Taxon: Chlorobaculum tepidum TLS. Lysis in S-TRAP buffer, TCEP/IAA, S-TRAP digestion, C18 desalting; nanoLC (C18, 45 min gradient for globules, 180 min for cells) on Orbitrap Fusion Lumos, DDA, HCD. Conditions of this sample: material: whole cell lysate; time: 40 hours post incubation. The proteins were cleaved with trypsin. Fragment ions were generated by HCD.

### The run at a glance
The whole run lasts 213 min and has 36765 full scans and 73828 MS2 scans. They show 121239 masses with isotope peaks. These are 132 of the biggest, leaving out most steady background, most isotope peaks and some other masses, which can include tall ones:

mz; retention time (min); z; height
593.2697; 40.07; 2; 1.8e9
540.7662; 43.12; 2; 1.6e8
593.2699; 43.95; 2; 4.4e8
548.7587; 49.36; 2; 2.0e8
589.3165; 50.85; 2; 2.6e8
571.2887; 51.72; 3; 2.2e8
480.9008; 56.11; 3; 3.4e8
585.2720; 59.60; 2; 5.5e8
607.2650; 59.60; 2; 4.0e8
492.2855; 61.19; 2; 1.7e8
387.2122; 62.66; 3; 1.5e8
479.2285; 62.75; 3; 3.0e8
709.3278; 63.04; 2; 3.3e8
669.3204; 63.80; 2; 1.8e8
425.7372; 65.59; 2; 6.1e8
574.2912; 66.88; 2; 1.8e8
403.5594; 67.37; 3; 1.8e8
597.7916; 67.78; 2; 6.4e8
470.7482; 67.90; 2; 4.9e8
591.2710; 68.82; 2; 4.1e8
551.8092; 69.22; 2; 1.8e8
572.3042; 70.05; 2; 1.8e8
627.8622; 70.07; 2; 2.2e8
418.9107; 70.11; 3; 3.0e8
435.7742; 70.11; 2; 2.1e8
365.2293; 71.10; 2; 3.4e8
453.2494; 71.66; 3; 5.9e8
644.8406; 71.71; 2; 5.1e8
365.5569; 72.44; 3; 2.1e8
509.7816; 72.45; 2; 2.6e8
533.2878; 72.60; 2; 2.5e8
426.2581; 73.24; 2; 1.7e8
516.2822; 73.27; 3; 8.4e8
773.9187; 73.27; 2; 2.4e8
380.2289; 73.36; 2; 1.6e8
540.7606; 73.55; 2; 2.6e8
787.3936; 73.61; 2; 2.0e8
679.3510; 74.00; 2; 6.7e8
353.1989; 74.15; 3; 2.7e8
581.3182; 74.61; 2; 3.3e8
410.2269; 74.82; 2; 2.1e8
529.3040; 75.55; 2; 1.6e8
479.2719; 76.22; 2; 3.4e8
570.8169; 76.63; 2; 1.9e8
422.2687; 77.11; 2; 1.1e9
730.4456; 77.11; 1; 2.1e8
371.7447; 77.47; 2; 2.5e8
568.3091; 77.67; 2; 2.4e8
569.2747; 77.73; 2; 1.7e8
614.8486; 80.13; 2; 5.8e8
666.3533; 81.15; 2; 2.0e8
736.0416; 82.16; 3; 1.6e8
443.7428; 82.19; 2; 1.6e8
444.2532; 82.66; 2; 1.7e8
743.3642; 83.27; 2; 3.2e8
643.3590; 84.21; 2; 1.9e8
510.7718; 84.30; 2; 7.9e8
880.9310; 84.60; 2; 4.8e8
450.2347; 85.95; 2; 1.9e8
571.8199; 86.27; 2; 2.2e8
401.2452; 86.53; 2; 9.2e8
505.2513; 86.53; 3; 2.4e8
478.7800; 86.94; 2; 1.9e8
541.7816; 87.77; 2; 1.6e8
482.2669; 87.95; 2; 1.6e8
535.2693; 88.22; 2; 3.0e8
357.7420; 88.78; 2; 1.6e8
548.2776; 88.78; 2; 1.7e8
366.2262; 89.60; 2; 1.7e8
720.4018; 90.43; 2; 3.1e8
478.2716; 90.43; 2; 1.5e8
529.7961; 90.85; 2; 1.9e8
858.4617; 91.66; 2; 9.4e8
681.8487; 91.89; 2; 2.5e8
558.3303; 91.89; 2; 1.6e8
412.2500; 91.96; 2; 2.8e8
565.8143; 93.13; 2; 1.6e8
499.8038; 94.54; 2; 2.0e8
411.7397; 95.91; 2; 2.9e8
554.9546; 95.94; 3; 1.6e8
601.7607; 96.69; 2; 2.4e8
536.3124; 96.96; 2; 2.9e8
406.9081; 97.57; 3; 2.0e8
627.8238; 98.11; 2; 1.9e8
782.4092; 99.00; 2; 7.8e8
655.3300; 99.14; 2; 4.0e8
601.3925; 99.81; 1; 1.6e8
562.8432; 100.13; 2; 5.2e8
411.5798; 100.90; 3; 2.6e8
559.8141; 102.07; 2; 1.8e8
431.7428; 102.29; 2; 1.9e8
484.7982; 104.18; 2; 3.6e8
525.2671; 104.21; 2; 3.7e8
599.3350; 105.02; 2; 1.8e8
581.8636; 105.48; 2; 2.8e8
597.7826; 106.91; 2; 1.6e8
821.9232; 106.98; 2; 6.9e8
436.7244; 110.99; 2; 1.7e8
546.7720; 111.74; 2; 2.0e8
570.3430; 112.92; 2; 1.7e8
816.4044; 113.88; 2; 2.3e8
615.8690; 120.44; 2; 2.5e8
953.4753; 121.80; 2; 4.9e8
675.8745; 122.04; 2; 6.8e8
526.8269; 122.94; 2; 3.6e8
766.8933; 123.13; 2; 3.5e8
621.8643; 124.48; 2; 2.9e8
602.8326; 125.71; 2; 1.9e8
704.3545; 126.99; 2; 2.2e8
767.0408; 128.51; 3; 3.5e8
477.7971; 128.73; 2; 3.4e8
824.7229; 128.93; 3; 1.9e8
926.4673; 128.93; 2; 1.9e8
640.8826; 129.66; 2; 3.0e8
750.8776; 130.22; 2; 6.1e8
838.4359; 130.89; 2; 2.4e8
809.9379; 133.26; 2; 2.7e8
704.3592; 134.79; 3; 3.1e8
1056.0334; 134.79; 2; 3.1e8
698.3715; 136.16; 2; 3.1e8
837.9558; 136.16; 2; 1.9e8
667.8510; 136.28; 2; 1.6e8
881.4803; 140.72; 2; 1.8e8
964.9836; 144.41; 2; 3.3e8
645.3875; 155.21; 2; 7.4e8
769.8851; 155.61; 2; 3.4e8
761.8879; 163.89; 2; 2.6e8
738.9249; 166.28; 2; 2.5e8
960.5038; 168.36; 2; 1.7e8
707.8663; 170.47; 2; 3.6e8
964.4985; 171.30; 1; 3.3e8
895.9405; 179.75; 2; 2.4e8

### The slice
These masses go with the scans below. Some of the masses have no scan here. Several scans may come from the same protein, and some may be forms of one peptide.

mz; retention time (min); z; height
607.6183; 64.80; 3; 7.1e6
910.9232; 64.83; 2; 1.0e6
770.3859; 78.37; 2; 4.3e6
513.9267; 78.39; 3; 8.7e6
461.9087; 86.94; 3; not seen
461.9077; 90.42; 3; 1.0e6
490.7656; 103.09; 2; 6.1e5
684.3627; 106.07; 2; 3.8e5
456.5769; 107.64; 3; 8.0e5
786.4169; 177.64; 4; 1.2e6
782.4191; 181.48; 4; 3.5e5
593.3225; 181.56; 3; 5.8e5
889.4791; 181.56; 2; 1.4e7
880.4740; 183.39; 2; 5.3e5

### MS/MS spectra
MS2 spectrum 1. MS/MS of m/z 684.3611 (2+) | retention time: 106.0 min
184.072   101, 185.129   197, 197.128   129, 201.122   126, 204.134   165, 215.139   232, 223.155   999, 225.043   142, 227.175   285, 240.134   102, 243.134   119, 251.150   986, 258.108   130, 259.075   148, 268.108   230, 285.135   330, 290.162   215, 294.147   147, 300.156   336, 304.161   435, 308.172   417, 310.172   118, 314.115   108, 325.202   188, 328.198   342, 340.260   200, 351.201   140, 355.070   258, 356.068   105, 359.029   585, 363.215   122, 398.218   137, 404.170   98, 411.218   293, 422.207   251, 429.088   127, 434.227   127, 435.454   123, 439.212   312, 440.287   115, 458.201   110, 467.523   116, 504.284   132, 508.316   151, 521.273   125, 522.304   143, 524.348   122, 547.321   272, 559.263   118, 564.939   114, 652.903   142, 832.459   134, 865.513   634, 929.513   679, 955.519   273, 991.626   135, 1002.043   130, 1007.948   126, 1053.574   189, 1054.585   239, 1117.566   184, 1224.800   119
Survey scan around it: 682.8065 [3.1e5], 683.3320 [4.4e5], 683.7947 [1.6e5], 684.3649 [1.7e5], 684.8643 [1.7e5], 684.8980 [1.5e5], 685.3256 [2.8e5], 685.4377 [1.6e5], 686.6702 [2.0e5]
Peptide: HLGMPPTLVM(+15.99)AGK
Assignment confidence: confident, 99%
Fragment matches:
ion	m/z
a2	223.155
b2	251.150
y9	929.513
y9-CH4SO	865.513
b3	308.172
b4	439.212
a4	411.218
y4	422.207
y11-CH4SO isotope	1054.585
b3-H2O	290.162
y11-CH4SO	1053.574
y11	1117.566
y2	204.134
int(PPTLV)	508.316
y8	832.459
y5	521.273

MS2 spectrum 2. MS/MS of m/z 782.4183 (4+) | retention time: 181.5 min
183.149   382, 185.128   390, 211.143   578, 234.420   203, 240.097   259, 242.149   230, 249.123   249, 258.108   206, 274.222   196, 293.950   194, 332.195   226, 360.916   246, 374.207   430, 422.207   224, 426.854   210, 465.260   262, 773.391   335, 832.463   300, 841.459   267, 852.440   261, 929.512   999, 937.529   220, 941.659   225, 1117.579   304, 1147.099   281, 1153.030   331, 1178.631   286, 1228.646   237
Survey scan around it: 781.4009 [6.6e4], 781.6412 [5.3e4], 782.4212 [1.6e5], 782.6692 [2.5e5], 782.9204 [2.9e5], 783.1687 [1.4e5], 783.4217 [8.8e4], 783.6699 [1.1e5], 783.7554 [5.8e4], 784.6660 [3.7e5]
Relative to scan 1, the neutral mass is about 1758.94 Da heavier. The peaks in common include that scan's y4, y8, y9 and y11.
Peptide: LAFEPLYWNVLLDGKHLGMPPTLVM(+15.99)AGK
Assignment confidence: fairly confident, 90%
Fragment matches:
ion	m/z
y9	929.512
int(PLY)	374.207
b2	185.128
y11	1117.579
y8	832.463
y9(2+)	465.260
y22(2+)	1228.646
b3	332.195
y4	422.207

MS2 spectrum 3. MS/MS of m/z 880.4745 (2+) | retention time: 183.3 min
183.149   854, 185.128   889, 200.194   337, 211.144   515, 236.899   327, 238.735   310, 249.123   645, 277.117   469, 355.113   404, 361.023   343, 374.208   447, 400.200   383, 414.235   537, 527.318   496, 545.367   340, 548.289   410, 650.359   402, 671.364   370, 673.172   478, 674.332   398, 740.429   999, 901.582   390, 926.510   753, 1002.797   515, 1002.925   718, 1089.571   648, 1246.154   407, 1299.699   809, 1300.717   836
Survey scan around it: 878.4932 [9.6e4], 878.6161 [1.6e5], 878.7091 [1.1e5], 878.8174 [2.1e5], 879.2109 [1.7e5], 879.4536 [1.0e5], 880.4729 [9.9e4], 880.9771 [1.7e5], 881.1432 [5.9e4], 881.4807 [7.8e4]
Peptide: LAFEPLYWNVLLD(-18.01)GK
Assignment confidence: fairly confident, 85%
Fragment matches:
ion	m/z
y7	740.429
b2	185.128
y11	1299.699
y8	926.510
y9	1089.571
y4	414.235
y5	527.318
int(PLY)	374.208
y11(2+)	650.359
int(PLYWN)	674.332
int(WNV)	400.200

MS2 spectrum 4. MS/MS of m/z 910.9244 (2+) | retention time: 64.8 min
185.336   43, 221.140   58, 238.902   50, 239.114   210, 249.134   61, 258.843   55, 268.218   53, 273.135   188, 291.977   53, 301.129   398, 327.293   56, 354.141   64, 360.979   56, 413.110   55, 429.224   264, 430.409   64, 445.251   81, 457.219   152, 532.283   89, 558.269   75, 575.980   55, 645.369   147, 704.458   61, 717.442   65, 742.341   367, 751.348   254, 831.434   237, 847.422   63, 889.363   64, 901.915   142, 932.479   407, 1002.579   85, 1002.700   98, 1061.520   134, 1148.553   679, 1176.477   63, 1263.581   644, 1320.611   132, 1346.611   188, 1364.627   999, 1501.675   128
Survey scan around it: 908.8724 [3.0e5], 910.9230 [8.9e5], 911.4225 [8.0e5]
Peptide: GVYHTDSETGELSGNVR
Assignment confidence: confident, 99%
Fragment matches:
ion	m/z
y13	1364.627
y11	1148.553
y12	1263.581
y9	932.479
int(YH)	301.129
y14-H2O(2+)	742.341
a4	429.224
y14(2+)	751.348
y8	831.434
int(HT)	239.114
y13-H2O	1346.611
int(YH-CO)	273.135
b4	457.219
y6	645.369
p-H2O(2+)	901.915
y10	1061.520
y14	1501.675
y5	532.283
y4	445.251
b5	558.269
int(HTD)	354.141
b8	889.363
b11	1176.477

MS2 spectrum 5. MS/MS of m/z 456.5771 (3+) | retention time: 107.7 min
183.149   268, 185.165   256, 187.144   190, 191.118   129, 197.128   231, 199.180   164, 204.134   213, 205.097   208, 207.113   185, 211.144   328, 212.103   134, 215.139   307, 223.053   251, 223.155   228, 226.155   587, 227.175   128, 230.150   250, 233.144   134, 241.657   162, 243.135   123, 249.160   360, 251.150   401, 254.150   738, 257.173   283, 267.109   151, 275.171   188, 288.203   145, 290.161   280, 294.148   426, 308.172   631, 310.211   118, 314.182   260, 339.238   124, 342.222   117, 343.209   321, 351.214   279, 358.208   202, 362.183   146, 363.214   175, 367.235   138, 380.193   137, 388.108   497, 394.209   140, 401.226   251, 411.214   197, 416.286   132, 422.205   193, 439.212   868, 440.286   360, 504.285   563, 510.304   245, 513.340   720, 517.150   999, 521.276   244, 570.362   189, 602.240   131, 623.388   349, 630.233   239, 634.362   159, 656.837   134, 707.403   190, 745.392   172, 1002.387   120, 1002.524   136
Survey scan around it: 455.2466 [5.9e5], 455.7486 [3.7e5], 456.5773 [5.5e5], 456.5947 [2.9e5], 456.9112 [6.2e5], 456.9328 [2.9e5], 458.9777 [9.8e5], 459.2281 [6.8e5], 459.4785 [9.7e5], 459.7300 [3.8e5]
The same neutral mass as scan 1, at another charge, but 2 min later. Shared peaks include that scan's b2, b3, b4, y2, y4 and y5.
Peptide: HLGMPPTLVM(+15.99)AGK
Assignment confidence: confident, 99%
Fragment matches:
ion	m/z
b4	439.212
b3	308.172
b2	251.150
b3-H2O	290.161
y5	521.276
a2	223.155
y2	204.134
y4-CH4SO	358.208
y4	422.205
y6-CH4SO	570.362
y3	275.171
y6	634.362

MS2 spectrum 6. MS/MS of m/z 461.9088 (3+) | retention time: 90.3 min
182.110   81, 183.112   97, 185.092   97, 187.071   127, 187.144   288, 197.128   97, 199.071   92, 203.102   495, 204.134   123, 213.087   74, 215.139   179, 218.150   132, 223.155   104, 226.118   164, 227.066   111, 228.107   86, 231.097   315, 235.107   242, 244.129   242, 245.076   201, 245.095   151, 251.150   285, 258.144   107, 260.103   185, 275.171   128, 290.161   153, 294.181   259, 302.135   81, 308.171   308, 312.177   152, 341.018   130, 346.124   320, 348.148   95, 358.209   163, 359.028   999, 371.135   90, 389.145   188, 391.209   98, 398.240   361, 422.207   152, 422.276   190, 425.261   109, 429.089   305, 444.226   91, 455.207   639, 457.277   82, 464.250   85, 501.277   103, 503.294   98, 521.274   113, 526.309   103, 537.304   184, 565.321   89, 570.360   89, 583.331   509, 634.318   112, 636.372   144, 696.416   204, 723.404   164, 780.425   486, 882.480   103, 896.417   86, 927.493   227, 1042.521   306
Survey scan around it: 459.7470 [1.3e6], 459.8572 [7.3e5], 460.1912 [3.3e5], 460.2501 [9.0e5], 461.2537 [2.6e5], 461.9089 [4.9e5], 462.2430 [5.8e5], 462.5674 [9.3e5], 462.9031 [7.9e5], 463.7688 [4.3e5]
Relative to scan 5, the neutral mass is about 16.00 Da heavier. Recurring here: scan 5's b2, b3, y2, y3, y4 and y5. Shifted by that mass: that scan's b4 to 455.207.
Peptide: HLGM(+15.99)PPTLVM(+15.99)AGK
Assignment confidence: confident, 99%
Fragment matches:
ion	m/z
b4	455.207
b3	308.171
b2	251.150
y4-CH4SO	358.209
b3-H2O	290.161
y4	422.207
y3	275.171
y2	204.134
y5	521.274
y3-NH3	258.144
a2	223.155
b4-CH4SO	391.209
y6-CH4SO	570.360
b4(2+)	228.107
y5-CH4SO	457.277
Probably mixed in: ITEDFGSVDKFK/3 at m/z 462.57, with b2 215.139, y2 294.181, y3 422.276, y4 537.304, y5 636.372, y6 723.404, y7 780.425, y8 927.493, y9 1042.521

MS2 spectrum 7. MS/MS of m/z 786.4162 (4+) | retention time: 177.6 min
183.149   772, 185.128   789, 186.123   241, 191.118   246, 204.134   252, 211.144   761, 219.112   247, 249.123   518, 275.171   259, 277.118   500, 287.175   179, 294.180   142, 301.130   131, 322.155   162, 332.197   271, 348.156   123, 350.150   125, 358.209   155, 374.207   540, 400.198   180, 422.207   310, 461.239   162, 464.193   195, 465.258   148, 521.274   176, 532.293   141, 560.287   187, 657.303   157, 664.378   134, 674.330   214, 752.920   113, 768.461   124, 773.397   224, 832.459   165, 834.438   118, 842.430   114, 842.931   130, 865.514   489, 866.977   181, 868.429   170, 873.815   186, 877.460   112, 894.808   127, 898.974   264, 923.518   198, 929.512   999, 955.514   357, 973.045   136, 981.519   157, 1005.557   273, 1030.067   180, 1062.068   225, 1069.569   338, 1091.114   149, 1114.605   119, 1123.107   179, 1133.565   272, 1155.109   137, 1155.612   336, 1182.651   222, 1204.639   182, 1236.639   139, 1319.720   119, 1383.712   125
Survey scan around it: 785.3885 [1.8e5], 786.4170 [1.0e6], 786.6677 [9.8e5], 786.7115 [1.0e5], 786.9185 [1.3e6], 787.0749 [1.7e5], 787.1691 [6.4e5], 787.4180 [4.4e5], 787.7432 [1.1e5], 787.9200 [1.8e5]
Relative to scan 2, this peptide measures about 15.99 Da heavier. Shared peaks include that scan's b2, b3, y4, y8, y9 and y9(2+). Shifted by that mass, divided by the ion's charge: scan 2's y11 to 1133.565, y22(2+) to 1236.639.
Peptide: LAFEPLYWNVLLDGKHLGM(+15.99)PPTLVM(+15.99)AGK
Assignment confidence: confident, 99%
Fragment matches:
ion	m/z
y9	929.512
b2	185.128
int(PLY)	374.207
y9-CH4SO	865.514
y18(2+)	955.514
y11-CH4SO	1069.569
y21(2+) isotope	1155.612
y4	422.207
y11	1133.565
b3	332.197
y17(2+)	898.974
y3	275.171
y2	204.134
y2-H2O	186.123
y20(2+)	1062.068
int(PLYWNV)	773.397
y12-CH4SO	1182.651
int(PLYWN)	674.330
y18-CH4SO(2+)	923.518
int(YWN)	464.193
int(PLYW)	560.287
y22-CH4SO(2+)	1204.639
y17-CH4SO(2+)	866.977
y20-CH4SO(2+)	1030.067
int(WNV)	400.198
y21-CH4SO(2+)	1123.107
y5	521.274
y8	832.459
b4	461.239
y4-CH4SO	358.209
y9(2+)	465.258
y22(2+)	1236.639
y21(2+)	1155.109
y16(2+) isotope	842.931
y24(3+)	894.808
y13	1383.712
y8-CH4SO	768.461
int(AFE)	348.156
y13-CH4SO	1319.720
b7	834.438
y16(2+)	842.430

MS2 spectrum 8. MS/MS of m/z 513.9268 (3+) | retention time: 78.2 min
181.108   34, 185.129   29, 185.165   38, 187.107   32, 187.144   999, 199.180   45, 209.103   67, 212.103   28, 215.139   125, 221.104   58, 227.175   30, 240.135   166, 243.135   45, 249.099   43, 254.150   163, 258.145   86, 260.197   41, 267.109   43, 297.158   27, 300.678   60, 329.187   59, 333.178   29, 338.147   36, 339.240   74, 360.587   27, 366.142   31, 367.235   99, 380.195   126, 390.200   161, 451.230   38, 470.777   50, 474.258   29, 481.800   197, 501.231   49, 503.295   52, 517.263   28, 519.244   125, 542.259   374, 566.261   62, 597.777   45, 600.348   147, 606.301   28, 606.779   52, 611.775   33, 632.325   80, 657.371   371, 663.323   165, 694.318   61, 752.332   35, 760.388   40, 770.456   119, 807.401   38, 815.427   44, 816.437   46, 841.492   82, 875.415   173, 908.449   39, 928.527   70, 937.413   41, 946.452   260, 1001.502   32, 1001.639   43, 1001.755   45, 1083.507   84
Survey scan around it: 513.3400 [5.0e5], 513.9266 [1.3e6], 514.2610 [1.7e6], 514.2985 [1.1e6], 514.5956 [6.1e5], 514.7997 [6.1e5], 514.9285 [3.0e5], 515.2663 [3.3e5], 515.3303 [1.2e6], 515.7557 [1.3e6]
Peptide: TILEHADQIEGGEK
Assignment confidence: confident, 99%
Fragment matches:
ion	m/z
a2	187.144
y10(2+)	542.259
y9	946.452
y8	875.415
y12(2+)	663.323
y4	390.200
int(LEH)	380.195
b2	215.139
y5	519.244
y2-H2O	258.145
y10	1083.507
y6	632.325
int(HA)	209.103
y11(2+)	606.779
y5-H2O	501.231
y11-H2O(2+)	597.777
int(IL-CO)	199.180
int(LE)	243.135
int(EH-H2O)	249.099
int(EH)	267.109
y7	760.388
b8	908.449
int(LEHA)	451.230
int(EHA)	338.147
int(HA-CO)	181.108
int(IL)	227.175
y3	333.178
Probably mixed in: VSALGPGGLTR/2 at m/z 514.30, with b2 187.107, y5 503.295, y6 600.348, y7 657.371, y8 770.456, y9 841.492, y10 928.527

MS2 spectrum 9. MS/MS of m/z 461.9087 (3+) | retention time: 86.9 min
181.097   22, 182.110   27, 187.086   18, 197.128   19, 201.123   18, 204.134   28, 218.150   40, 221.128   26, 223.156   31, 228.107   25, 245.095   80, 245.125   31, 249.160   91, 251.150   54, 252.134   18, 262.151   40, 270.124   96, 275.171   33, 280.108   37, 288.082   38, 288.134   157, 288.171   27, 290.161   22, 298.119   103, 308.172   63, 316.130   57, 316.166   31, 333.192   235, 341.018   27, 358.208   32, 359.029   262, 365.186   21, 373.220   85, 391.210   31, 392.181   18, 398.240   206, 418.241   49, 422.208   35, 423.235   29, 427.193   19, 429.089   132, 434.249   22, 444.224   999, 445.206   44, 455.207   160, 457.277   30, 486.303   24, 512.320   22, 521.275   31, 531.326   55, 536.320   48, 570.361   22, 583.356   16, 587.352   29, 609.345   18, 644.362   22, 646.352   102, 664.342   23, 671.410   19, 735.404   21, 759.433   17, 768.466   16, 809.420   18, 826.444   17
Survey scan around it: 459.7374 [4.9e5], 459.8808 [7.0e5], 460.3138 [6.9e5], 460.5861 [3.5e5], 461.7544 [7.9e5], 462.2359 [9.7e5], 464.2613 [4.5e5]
Same precursor as scan 6, but 3 min earlier. The peaks in common include that scan's b2, b3, b4, b4(2+), y2, y3, y4 and y5.
Peptide: HLGM(+15.99)PPTLVM(+15.99)AGK
Assignment confidence: fairly confident, 90%
Fragment matches:
ion	m/z
b4	455.207
b3	308.172
b2	251.150
y4	422.208
y3	275.171
y4-CH4SO	358.208
b4-CH4SO	391.210
a2	223.156
y5	521.275
y5-CH4SO	457.277
y2	204.134
b4(2+)	228.107
b3-H2O	290.161
y6-CH4SO	570.361
y7	735.404
y7-CH4SO	671.410
y8-CH4SO	768.466

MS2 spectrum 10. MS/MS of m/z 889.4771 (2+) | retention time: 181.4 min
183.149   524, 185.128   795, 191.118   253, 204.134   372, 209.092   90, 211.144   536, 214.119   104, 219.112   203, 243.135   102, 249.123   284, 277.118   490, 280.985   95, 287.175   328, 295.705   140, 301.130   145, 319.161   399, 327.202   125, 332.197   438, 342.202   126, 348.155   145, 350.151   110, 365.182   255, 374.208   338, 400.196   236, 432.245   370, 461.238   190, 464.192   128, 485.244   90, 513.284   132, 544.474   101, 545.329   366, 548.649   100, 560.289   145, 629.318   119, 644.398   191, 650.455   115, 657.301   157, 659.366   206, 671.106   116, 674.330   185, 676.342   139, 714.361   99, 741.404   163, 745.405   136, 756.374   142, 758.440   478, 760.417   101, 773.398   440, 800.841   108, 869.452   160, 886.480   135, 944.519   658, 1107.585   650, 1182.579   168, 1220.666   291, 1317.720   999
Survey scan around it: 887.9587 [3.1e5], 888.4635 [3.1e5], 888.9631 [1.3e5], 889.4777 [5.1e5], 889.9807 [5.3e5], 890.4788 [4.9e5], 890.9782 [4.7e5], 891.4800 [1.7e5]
Compared with scan 3, the neutral mass is about 18.01 Da heavier. Recurring here: that scan's b2. Moved by the same mass: that scan's y4 to 432.245, y5 to 545.329, y7 to 758.440, y8 to 944.519, y9 to 1107.585.
Peptide: LAFEPLYWNVLLDGK
Assignment confidence: confident, 99%
Fragment matches:
ion	m/z
y11	1317.720
b2	185.128
y8	944.519
y9	1107.585
int(PL)	211.144
int(PL-CO)	183.149
int(FE)	277.118
y7	758.440
int(PLYWNV)	773.398
b3	332.197
y3	319.161
y2	204.134
y4	432.245
y5	545.329
int(PLY)	374.208
y10	1220.666
int(FE-CO)	249.123
int(AF-CO)	191.118
int(WNV)	400.196
y11(2+)	659.366
int(AF)	219.112
y6	644.398
b4	461.238
int(PLYWN)	674.330
int(AFE)	348.155
int(WN)	301.130
int(PLYW)	560.289
int(WNVL)	513.284
int(YWN)	464.192
int(LLD)	342.202
int(NVL)	327.202
int(YW)	350.151
int(NV)	214.119

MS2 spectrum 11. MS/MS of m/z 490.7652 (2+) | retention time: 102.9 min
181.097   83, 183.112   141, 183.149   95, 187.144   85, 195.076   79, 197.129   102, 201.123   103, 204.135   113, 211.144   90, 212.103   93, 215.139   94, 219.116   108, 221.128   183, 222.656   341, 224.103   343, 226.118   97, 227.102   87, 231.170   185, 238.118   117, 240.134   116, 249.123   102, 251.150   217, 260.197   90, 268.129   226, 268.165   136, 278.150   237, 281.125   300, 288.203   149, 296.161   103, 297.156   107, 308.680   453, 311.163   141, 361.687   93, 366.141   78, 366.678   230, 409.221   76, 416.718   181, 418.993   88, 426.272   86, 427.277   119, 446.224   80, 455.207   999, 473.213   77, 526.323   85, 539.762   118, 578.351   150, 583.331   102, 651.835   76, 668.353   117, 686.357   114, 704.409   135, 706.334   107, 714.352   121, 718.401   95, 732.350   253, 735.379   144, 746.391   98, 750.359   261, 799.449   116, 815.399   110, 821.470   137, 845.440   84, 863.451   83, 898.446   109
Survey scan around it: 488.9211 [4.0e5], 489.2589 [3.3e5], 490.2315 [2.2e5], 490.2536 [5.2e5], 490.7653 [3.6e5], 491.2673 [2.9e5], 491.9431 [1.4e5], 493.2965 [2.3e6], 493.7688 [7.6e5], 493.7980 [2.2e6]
Peptide: HLGM(+15.99)PPTLV
Assignment confidence: fairly confident, 95%
Fragment matches:
ion	m/z
b4	455.207
b7	750.359
b7-H2O	732.350
int(PPT-H2O)	278.150
b7-H2O(2+)	366.678
b2	251.150
y2	231.170
b8-CH4SO	799.449
b7-CH4SO	686.357
int(PPT)	296.161
y5	526.323
b8-H2O	845.440
b8	863.451

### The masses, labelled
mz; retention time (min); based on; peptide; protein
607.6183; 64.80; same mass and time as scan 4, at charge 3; GVYHTDSETGELSGNVR; Organic solvent tolerance-like N-terminal domain-containing protein (Q8KAR0)
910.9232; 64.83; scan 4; GVYHTDSETGELSGNVR; Organic solvent tolerance-like N-terminal domain-containing protein (Q8KAR0)
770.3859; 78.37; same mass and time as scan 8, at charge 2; TILEHADQIEGGEK; Organic solvent tolerance-like N-terminal domain-containing protein (Q8KAR0)
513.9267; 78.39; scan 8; TILEHADQIEGGEK; Organic solvent tolerance-like N-terminal domain-containing protein (Q8KAR0)
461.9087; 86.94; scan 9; HLGM(+15.99)PPTLVM(+15.99)AGK; Sulfide dehydrogenase, flavoprotein subunit, putative (Q8KDM1)
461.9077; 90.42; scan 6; HLGM(+15.99)PPTLVM(+15.99)AGK; Sulfide dehydrogenase, flavoprotein subunit, putative (Q8KDM1)
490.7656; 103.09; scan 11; HLGM(+15.99)PPTLV; Sulfide dehydrogenase, flavoprotein subunit, putative (Q8KDM1)
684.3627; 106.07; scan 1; HLGMPPTLVM(+15.99)AGK; Sulfide dehydrogenase, flavoprotein subunit, putative (Q8KDM1)
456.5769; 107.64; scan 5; HLGMPPTLVM(+15.99)AGK; Sulfide dehydrogenase, flavoprotein subunit, putative (Q8KDM1)
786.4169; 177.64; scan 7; LAFEPLYWNVLLDGKHLGM(+15.99)PPTLVM(+15.99)AGK; Sulfide dehydrogenase, flavoprotein subunit, putative (Q8KDM1)
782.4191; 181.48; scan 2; LAFEPLYWNVLLDGKHLGMPPTLVM(+15.99)AGK; Sulfide dehydrogenase, flavoprotein subunit, putative (Q8KDM1)
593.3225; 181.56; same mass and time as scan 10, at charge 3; LAFEPLYWNVLLDGK; Sulfide dehydrogenase, flavoprotein subunit, putative (Q8KDM1)
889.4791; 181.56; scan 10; LAFEPLYWNVLLDGK; Sulfide dehydrogenase, flavoprotein subunit, putative (Q8KDM1)
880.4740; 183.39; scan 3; LAFEPLYWNVLLD(-18.01)GK; Sulfide dehydrogenase, flavoprotein subunit, putative (Q8KDM1)

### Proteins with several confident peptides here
- Scans 1, 2, 3, 5, 6, 7, 9, 10 and 11: 4 peptides of Sulfide dehydrogenase, flavoprotein subunit, putative (CT1025, Q8KDM1). These scans cover residues 378-405 of its 408 residues.
- Scans 4 and 8: 2 peptides of Organic solvent tolerance-like N-terminal domain-containing protein (CT2096, Q8KAR0). These scans cover residues 36-49 and 109-125 of its 307 residues.